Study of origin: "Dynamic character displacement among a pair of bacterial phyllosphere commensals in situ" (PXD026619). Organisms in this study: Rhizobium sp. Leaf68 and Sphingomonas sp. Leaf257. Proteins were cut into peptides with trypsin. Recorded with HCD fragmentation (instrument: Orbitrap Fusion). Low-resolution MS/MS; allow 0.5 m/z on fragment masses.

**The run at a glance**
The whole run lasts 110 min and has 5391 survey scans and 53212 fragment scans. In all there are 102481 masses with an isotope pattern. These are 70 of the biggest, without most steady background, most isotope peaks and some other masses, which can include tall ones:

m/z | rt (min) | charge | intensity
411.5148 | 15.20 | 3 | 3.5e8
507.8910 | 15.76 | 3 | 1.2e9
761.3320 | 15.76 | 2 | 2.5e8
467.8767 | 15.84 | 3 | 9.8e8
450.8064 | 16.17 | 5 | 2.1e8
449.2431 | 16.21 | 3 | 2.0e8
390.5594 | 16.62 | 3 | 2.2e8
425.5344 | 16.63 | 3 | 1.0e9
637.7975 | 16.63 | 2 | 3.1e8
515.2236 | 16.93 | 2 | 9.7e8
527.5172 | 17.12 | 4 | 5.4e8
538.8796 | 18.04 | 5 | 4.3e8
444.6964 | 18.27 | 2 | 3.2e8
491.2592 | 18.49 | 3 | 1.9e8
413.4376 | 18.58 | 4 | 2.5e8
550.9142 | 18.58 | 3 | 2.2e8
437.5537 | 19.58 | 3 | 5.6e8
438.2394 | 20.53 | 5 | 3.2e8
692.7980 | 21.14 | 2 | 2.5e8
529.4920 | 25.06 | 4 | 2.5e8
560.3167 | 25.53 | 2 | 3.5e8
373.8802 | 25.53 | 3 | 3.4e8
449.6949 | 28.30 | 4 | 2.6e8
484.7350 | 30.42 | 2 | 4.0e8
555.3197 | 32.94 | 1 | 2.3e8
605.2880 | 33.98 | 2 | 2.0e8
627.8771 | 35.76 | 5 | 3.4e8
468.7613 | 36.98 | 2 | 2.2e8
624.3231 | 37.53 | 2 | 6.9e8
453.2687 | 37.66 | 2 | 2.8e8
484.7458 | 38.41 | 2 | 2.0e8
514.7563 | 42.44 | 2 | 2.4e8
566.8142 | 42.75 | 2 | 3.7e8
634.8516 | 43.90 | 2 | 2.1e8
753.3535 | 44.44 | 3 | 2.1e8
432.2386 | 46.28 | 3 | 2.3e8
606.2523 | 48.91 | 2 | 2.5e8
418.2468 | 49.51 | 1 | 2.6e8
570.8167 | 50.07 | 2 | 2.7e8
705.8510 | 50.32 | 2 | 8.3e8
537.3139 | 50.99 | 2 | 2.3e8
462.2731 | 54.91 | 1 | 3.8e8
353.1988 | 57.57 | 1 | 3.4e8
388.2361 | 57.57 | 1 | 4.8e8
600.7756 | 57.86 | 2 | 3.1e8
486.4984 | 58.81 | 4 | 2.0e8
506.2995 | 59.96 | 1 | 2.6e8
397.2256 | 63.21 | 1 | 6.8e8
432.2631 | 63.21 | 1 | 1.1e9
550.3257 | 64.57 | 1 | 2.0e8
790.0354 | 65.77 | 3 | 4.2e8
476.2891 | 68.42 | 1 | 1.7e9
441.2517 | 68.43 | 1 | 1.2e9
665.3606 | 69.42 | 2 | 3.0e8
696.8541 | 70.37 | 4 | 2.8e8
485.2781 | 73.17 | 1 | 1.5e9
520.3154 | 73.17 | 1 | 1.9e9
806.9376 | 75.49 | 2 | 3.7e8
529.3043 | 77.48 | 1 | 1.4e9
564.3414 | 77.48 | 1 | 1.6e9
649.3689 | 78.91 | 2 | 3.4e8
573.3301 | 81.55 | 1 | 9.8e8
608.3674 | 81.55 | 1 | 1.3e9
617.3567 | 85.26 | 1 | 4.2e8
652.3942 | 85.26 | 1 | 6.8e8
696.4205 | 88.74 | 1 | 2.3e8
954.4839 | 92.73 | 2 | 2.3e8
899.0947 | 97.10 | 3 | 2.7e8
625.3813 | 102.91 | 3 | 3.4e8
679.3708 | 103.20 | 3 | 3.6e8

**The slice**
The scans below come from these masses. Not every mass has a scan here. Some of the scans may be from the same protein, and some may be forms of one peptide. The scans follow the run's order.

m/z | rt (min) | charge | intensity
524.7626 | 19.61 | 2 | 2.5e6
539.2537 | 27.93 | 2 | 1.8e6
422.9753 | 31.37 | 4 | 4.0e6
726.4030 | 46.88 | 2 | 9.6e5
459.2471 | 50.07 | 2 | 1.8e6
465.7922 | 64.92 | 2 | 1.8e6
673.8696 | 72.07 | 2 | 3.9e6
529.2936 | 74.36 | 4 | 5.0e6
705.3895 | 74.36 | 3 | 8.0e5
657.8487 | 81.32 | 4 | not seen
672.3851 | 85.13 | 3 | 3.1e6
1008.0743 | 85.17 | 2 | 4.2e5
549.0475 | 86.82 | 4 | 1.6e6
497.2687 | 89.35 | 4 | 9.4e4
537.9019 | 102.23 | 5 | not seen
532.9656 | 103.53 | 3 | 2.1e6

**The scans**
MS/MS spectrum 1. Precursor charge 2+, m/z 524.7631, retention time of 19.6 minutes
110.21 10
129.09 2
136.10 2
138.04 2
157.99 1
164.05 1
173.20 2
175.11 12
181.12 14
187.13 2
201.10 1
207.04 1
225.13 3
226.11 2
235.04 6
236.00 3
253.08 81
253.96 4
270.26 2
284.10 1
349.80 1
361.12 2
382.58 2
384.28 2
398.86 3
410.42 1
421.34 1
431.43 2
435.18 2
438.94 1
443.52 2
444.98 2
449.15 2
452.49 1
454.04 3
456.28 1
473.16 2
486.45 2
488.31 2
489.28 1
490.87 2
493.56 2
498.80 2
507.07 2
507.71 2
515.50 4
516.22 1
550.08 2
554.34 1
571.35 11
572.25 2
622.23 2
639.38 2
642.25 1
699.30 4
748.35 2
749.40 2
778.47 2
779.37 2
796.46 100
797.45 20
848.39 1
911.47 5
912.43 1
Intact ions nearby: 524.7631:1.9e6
Possible sequences:
1) HDPGAPALDR - 0.99
Peaks accounted for: 175.11 y1, 225.13 a2, 235.04 b2-H2O, 253.08 b2, 398.86 y8++, 571.35 y5, 572.25 y5 13C, 699.30 y7, 796.46 y8, 797.45 y8 13C, 911.47 y9, 912.43 y9 13C

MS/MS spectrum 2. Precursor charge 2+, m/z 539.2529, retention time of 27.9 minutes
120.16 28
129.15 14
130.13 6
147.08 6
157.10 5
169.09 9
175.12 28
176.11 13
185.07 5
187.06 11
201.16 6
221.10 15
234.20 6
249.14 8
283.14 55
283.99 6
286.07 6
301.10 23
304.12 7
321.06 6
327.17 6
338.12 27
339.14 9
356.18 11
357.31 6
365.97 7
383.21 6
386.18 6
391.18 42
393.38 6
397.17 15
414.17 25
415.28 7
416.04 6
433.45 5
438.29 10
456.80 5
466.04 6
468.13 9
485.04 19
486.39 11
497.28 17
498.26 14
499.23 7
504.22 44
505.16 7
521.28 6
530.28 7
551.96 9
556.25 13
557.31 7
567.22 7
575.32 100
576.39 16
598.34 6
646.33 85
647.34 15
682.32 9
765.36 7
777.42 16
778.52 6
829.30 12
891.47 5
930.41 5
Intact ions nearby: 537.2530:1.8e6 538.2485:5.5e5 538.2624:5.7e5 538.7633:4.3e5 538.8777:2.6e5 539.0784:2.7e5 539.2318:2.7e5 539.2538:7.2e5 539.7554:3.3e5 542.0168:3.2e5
Possible sequences:
1) EGNMAALSER - 0.99
Peaks accounted for: 157.10 y1-H2O, 169.09 b2-H2O, 175.12 y1, 187.06 b2, 283.14 b3-H2O, 286.07 y2-H2O, 301.10 b3, 304.12 y2, 391.18 y3, 414.17 b4-H2O, 415.28 b4-H2O 13C, 504.22 y4, 505.16 y4 13C, 530.28 parent-H2O++, 556.25 b6-H2O, 575.32 y5, 576.39 y5 13C, 646.33 y6, 647.34 y6 13C, 777.42 y7, 778.52 y7 13C, 891.47 y8, 930.41 y9-H2O

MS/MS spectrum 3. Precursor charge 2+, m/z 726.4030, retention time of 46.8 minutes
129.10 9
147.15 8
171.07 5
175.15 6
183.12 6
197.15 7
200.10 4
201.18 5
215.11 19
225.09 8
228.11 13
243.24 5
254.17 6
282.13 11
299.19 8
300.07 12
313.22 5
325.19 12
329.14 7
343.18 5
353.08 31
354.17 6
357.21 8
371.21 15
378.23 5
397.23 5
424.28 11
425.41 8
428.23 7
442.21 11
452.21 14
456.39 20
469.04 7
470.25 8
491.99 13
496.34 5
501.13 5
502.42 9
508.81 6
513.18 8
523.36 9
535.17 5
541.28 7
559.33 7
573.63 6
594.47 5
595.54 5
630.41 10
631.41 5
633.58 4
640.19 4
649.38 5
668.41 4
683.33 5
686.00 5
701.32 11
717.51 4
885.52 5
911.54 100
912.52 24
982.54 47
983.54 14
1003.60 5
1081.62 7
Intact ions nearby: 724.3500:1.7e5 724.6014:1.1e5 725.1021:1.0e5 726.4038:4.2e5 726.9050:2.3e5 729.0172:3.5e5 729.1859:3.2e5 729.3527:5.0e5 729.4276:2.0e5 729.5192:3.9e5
Possible sequences:
1) EIGAVAPIAANQAAR - 0.99
Peaks accounted for: 175.15 y1, 215.11 a2, 225.09 b2-H2O, 228.11 y2-H2O, 243.24 b2, 282.13 b3-H2O, 299.19 y3-H2O, 300.07 b3, 343.18 a4, 353.08 b4-H2O, 371.21 b4, 428.23 y4-NH3, 442.21 a5, 452.21 b5-H2O, 456.39 y9++, 470.25 b5, 491.99 y10++, 523.36 b6-H2O, 559.33 y5, 630.41 y6, 631.41 y6 13C, 683.33 y7-H2O, 701.32 y7, 717.51 parent-H2O++, 911.54 y9, 912.52 y9 13C, 982.54 y10, 983.54 y10 13C, 1081.62 y11

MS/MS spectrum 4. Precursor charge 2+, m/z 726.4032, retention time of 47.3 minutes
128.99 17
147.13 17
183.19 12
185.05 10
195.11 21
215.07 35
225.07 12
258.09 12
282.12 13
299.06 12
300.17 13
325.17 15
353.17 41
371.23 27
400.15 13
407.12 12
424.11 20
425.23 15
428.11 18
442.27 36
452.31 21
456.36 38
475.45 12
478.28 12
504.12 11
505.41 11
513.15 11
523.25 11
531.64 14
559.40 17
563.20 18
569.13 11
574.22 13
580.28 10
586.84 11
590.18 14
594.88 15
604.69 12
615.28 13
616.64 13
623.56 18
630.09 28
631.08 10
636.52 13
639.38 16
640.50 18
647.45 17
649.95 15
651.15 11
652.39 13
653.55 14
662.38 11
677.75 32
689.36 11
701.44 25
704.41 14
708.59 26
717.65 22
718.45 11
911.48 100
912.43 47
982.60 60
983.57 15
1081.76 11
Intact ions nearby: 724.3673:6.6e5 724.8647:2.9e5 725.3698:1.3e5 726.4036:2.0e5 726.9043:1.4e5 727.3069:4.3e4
Same precursor as scan 3 and at about the same time. Recurring here: scan 3's b3, b4, y5, y7, y9, y9++, y10 and y11.
Possible sequences:
1) EIGAVAPIAANQAAR - 0.99
Peaks accounted for: 215.07 a2, 225.07 b2-H2O, 282.12 b3-H2O, 300.17 b3, 353.17 b4-H2O, 371.23 b4, 442.27 a5, 452.31 b5-H2O, 456.36 y9++, 523.25 b6-H2O, 559.40 y5, 701.44 y7, 717.65 parent-H2O++, 911.48 y9, 912.43 y9 13C, 982.60 y10, 983.57 y10 13C, 1081.76 y11

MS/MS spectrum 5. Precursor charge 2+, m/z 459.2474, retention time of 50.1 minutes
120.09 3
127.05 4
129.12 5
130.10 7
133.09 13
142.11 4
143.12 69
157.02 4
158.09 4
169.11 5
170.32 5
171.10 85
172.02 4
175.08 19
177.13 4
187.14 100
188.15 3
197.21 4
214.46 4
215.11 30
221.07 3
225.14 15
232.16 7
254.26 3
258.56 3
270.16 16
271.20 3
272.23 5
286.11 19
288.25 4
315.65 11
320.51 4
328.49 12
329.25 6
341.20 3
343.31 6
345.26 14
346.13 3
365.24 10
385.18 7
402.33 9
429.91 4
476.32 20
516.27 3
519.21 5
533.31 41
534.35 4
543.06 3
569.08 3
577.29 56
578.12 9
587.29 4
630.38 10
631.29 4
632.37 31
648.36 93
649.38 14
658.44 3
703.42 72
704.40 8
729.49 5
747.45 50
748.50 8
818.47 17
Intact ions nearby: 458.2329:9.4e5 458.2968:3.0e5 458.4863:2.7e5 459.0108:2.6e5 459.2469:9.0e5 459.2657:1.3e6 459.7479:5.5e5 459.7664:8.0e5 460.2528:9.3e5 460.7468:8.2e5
Possible sequences:
1) DVAVMNLR - 0.99
Peaks accounted for: 158.09 y1-NH3, 175.08 y1, 187.14 a2, 197.21 b2-H2O, 215.11 b2, 270.16 y2-H2O, 286.11 b3, 288.25 y2, 385.18 b4, 402.33 y3, 533.31 y4, 534.35 y4 13C, 630.38 b6, 631.29 b6 13C, 632.37 y5, 703.42 y6, 704.40 y6 13C

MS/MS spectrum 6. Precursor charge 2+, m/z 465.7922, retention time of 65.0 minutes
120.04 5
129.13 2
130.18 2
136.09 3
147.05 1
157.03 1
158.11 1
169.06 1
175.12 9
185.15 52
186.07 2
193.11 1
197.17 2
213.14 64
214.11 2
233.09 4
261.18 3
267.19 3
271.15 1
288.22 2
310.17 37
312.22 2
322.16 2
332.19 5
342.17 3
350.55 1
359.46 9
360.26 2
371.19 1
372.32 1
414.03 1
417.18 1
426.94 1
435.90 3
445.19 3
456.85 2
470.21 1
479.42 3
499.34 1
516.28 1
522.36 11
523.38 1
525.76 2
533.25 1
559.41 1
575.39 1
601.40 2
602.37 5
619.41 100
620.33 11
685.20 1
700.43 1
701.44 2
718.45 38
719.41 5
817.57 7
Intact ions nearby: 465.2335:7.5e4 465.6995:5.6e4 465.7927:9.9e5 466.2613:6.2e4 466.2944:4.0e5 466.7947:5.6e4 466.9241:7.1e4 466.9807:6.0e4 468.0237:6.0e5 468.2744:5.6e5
Possible sequences:
1) IVVPYALR - 0.99
Peaks accounted for: 136.09 immonium Y, 175.12 y1, 185.15 a2, 213.14 b2, 310.17 y5++, 342.17 y3-NH3, 359.46 y3 or y6++, 522.36 y4, 523.38 y4 13C, 602.37 y5-NH3, 619.41 y5, 620.33 y5 13C, 718.45 y6, 719.41 y6 13C, 817.57 y7

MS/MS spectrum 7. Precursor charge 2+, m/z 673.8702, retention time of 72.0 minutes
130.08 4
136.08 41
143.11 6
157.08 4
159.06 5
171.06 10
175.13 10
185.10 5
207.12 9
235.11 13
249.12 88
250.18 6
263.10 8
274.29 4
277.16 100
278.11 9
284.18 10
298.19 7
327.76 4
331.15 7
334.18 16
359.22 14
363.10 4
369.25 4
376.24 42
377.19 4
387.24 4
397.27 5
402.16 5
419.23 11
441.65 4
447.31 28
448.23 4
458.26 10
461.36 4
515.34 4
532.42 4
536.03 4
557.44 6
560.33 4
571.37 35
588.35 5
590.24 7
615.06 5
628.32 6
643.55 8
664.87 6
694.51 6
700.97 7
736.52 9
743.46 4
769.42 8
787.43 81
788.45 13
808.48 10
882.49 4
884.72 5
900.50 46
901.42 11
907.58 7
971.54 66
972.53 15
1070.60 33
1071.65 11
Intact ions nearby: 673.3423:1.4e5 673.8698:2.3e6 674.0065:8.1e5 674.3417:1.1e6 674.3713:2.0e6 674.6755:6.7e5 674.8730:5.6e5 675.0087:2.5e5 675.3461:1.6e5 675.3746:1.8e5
Possible sequences:
1) IYVAIDTPDLAR - 0.99
Peaks accounted for: 136.08 immonium Y, 157.08 y1-H2O, 175.13 y1, 249.12 a2, 277.16 b2, 359.22 y3, 376.24 b3, 377.19 b3 13C, 419.23 a4, 447.31 b4, 448.23 b4 13C, 532.42 a5, 560.33 b5, 571.37 y5, 664.87 parent-H2O++, 769.42 y7-H2O, 787.43 y7, 788.45 y7 13C, 882.49 y8-H2O, 900.50 y8, 901.42 y8 13C, 971.54 y9, 972.53 y9 13C, 1070.60 y10, 1071.65 y10 13C

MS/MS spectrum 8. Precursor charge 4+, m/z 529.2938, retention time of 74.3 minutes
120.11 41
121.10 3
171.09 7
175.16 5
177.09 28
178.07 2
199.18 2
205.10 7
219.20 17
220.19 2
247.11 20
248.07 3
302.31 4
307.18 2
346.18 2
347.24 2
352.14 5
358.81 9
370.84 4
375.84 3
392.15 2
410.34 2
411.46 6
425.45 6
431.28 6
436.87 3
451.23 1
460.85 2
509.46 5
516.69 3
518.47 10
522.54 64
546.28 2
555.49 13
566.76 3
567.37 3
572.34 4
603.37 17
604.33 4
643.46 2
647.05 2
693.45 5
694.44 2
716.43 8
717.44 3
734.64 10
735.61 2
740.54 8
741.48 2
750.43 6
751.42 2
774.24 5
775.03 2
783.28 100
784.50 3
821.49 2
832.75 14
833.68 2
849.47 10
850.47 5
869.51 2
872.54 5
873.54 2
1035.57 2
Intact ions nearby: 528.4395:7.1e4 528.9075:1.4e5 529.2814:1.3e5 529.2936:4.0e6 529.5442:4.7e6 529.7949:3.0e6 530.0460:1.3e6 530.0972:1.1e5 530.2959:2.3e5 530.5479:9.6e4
Possible sequences:
1) GFFVVPGVRPADGVIGDQKR - 0.99
Peaks accounted for: 120.11 immonium F, 175.16 y1, 177.09 a2, 205.10 b2, 352.14 b3, 358.81 y6++, 431.28 y3, 451.23 b4, 522.54 y15+++, 546.28 y4, 555.49 b11-H2O++ or y16+++, 603.37 y5, 604.33 y5 13C, 716.43 y6, 717.44 y6 13C, 734.64 y14++, 783.28 y15++, 832.75 y16++, 872.54 y8, 873.54 y8 13C

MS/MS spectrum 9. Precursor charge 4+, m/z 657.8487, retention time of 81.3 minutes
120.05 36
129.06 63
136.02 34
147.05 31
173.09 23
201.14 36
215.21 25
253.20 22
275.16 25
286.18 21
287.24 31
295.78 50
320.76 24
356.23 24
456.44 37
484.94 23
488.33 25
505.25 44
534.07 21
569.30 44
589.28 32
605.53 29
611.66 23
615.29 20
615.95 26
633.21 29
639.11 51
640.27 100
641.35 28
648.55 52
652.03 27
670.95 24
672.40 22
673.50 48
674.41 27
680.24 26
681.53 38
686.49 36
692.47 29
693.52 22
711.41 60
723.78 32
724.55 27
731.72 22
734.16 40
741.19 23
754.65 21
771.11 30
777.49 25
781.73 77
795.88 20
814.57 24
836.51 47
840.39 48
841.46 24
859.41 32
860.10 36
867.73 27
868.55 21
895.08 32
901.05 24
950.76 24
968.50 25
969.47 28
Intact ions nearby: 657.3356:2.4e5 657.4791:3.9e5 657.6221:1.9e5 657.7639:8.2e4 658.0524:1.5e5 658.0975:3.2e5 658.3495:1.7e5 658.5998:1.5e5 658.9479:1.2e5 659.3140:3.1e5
Possible sequences:
1) RLADLAAEAGVDGIVC(cam)SGEEVAAVKK - 0.99
Peaks accounted for: 129.06 a1 or y1-H2O, 136.02 b2++, 147.05 y1, 275.16 y2, 320.76 b6++, 356.23 y3-H2O or b7++, 456.44 b9++, 484.94 b10++, 569.30 b5, 589.28 y11++, 615.29 y6, 640.27 b6 or y19+++, 711.41 b7, 723.78 y14++, 781.73 y15++, 840.39 b8, 841.46 b8 13C, 859.41 y17++, 895.08 y18++, 968.50 b10

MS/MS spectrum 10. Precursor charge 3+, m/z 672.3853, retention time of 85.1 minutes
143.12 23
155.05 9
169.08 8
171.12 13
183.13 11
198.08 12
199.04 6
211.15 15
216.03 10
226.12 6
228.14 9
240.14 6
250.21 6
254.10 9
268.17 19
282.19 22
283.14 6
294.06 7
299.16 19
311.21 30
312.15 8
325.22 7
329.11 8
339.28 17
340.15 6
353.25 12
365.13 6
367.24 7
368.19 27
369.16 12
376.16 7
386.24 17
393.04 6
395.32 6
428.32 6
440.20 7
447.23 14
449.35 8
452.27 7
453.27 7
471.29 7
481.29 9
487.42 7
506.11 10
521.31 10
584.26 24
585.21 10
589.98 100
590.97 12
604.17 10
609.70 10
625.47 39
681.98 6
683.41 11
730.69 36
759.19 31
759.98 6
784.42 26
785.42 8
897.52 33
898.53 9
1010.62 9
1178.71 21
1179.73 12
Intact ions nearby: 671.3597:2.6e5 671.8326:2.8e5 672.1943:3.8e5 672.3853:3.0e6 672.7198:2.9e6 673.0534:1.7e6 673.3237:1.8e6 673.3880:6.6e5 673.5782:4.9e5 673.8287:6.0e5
Possible sequences:
1) AVQSLGPLAPAILTVHASGGR - 0.99
Peaks accounted for: 143.12 a2, 171.12 b2, 250.21 b5++, 282.19 b3-NH3, 299.16 b3, 368.19 b4-H2O, 376.16 y4, 386.24 b4, 447.23 y5, 471.29 a5, 481.29 b5-H2O, 487.42 y15+++, 506.11 y10++, 584.26 y6, 585.21 y6 13C, 589.98 y12++, 625.47 y13++, 681.98 y14++, 683.41 y7, 730.69 y15++, 759.19 y16++, 784.42 y8, 785.42 y8 13C, 897.52 y9, 898.53 y9 13C, 1010.62 y10, 1178.71 y12, 1179.73 y12 13C

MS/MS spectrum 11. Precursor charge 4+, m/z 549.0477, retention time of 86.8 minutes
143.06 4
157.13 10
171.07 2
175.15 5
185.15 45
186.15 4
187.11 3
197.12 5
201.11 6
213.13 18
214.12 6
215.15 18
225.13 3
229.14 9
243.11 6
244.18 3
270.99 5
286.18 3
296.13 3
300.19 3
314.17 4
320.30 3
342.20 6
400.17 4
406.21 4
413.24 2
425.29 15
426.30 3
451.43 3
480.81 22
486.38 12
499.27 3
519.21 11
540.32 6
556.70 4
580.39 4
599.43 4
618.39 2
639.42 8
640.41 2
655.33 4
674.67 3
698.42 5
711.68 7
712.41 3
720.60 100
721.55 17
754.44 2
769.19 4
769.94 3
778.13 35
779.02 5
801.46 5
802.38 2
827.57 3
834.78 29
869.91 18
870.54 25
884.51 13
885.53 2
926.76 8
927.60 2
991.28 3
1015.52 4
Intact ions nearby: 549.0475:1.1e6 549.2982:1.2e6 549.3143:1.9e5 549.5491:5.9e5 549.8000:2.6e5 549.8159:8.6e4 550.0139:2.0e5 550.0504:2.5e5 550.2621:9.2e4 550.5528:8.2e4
Possible sequences:
1) IVELALDPVRGEFDVDHLR - 0.99
Peaks accounted for: 157.13 y1-H2O, 175.15 y1, 185.15 a2, 213.13 b2, 314.17 a3, 342.20 b3, 425.29 y3, 426.30 y3 13C, 480.81 y12+++, 519.21 y13+++, 540.32 y4, 720.60 b13++ or y12++, 778.13 y13++ or b14++, 827.57 b15++, 834.78 y14++, 869.91 y15++, 926.76 y16++

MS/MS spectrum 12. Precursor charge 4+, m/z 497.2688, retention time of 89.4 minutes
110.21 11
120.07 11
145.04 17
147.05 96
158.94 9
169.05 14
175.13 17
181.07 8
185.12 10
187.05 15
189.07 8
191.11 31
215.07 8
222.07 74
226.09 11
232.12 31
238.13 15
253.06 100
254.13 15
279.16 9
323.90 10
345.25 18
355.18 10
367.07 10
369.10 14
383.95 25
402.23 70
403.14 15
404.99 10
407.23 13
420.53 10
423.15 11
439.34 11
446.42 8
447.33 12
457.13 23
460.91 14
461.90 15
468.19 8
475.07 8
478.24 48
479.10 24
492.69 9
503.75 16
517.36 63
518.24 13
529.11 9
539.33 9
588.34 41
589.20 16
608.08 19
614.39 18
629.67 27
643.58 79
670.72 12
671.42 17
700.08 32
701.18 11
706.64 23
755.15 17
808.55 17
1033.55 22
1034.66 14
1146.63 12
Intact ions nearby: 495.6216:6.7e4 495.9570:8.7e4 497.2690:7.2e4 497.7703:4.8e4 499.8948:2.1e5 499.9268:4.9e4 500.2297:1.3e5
Possible sequences:
1) HDPGAPALDRLAALADGIGR - 0.99
Peaks accounted for: 175.13 y1, 232.12 y2, 253.06 b2, 323.90 b7++, 345.25 y3, 402.23 y4, 403.14 y4 13C, 407.23 b4, 478.24 b5, 517.36 y5, 518.24 y5 13C, 588.34 y6, 589.20 y6 13C, 608.08 b12++, 614.39 y12++, 643.58 b13++, 700.08 b14++, 706.64 y14++, 755.15 y15++

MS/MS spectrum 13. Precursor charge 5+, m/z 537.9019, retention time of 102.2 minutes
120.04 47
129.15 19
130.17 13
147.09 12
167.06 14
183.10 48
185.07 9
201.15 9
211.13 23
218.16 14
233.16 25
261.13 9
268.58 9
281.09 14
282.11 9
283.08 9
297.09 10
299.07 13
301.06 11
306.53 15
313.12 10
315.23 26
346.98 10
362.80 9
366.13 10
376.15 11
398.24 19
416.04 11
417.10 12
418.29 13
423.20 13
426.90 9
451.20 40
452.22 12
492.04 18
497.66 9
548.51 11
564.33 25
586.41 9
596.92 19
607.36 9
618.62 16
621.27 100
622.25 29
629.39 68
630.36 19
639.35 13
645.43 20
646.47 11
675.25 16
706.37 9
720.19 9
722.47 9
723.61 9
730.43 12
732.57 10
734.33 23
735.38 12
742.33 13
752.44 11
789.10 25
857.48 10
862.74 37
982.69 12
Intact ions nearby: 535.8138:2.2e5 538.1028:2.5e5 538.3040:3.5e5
Possible sequences:
1) EMAHIGLPIFLDLKLHDIPNTVAK - 0.99
Peaks accounted for: 120.04 immonium F, 129.15 y1-H2O, 147.09 y1, 218.16 y2, 233.16 a2, 261.13 b2, 418.29 y4, 451.20 b4-H2O, 452.22 b4-H2O 13C, 564.33 b5-H2O, 621.27 b6-H2O, 622.25 b6-H2O 13C, 629.39 y6, 630.36 y6 13C, 639.35 b6, 675.25 y12++, 732.57 y13++, 742.33 y7, 752.44 b7, 789.10 y14++, 857.48 y8, 862.74 y15++

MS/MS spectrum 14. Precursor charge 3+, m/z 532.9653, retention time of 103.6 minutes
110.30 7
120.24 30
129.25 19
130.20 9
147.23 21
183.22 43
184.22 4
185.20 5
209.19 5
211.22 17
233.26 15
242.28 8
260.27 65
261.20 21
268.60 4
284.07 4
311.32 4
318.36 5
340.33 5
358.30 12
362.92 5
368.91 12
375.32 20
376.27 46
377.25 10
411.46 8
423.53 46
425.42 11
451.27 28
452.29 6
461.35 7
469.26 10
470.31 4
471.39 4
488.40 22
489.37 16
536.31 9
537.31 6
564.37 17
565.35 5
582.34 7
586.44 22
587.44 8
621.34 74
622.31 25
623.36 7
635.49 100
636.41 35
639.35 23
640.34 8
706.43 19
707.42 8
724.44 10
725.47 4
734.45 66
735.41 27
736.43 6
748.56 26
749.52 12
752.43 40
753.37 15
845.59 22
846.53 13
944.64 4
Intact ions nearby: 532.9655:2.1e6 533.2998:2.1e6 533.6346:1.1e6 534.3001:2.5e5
Compared with scan 13, this peptide measures about 1088.60 Da lighter. Shared peaks include scan 13's b6, b7 and y1. Moved by the same mass, divided by the ion's charge: that scan's y15++ to 318.36 (y5++ here).
Possible sequences:
1) EMAHIGLPIFLDLK - 0.99
Peaks accounted for: 110.30 immonium H, 120.24 immonium F, 129.25 y1-H2O, 147.23 y1, 233.26 a2, 242.28 y2-H2O, 260.27 y2, 318.36 y5++, 358.30 y3-NH3, 375.32 y3, 423.53 y7++, 425.42 b8++, 451.27 b4-H2O, 452.29 b4-H2O 13C, 469.26 b4, 488.40 y4, 564.37 b5-H2O, 565.35 b5-H2O 13C, 582.34 b5, 621.34 b6-H2O, 622.31 b6-H2O 13C, 635.49 y5, 636.41 y5 13C, 639.35 b6, 640.34 b6 13C, 734.45 y13++, 748.56 y6, 749.52 y6 13C, 752.43 b7, 753.37 b7 13C, 845.59 y7, 846.53 y7 13C, 944.64 b9-H2O

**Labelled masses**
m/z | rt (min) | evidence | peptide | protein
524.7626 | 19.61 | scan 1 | HDPGAPALDR | protein adenylyltransferase (A0A7Y7QZN5)
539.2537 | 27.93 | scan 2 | EGNMAALSER | protein adenylyltransferase (A0A7Y7QZN5)
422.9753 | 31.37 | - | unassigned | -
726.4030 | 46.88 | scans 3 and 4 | EIGAVAPIAANQAAR | protein adenylyltransferase (A0A7Y7QZN5)
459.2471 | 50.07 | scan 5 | DVAVMNLR | protein adenylyltransferase (A0A7Y7QZN5)
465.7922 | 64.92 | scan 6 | IVVPYALR | protein adenylyltransferase (A0A7Y7QZN5)
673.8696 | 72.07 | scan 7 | IYVAIDTPDLAR | pyrF
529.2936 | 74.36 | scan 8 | GFFVVPGVRPADGVIGDQKR | pyrF
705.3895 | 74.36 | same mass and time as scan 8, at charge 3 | GFFVVPGVRPADGVIGDQKR | pyrF
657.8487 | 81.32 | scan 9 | RLADLAAEAGVDGIVC(cam)SGEEVAAVKK | pyrF
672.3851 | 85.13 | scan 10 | AVQSLGPLAPAILTVHASGGR | pyrF
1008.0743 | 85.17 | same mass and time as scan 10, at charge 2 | AVQSLGPLAPAILTVHASGGR | pyrF
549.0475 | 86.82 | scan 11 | IVELALDPVRGEFDVDHLR | protein adenylyltransferase (A0A7Y7QZN5)
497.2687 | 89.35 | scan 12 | HDPGAPALDRLAALADGIGR | protein adenylyltransferase (A0A7Y7QZN5)
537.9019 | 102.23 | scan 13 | EMAHIGLPIFLDLKLHDIPNTVAK | pyrF
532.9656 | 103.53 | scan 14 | EMAHIGLPIFLDLK | pyrF

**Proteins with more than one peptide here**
- Scans 1, 2, 3, 4, 5, 6, 11 and 12: 7 peptides of protein adenylyltransferase (HKX05_10445, A0A7Y7QZN5, Sphingomonas sanguinis). These scans cover residues 14-32, 70-77, 165-172, 238-252, 284-293 and 306-325 of its 351 residues.
- Scans 7, 8, 9, 10, 13 and 14: 6 peptides of Orotidine 5'-phosphate decarboxylase (pyrF, A0ABU5LKY0, Sphingomonas sanguinis). These scans cover residues 5-16, 48-92, 137-162 and 167-186 of its 224 residues.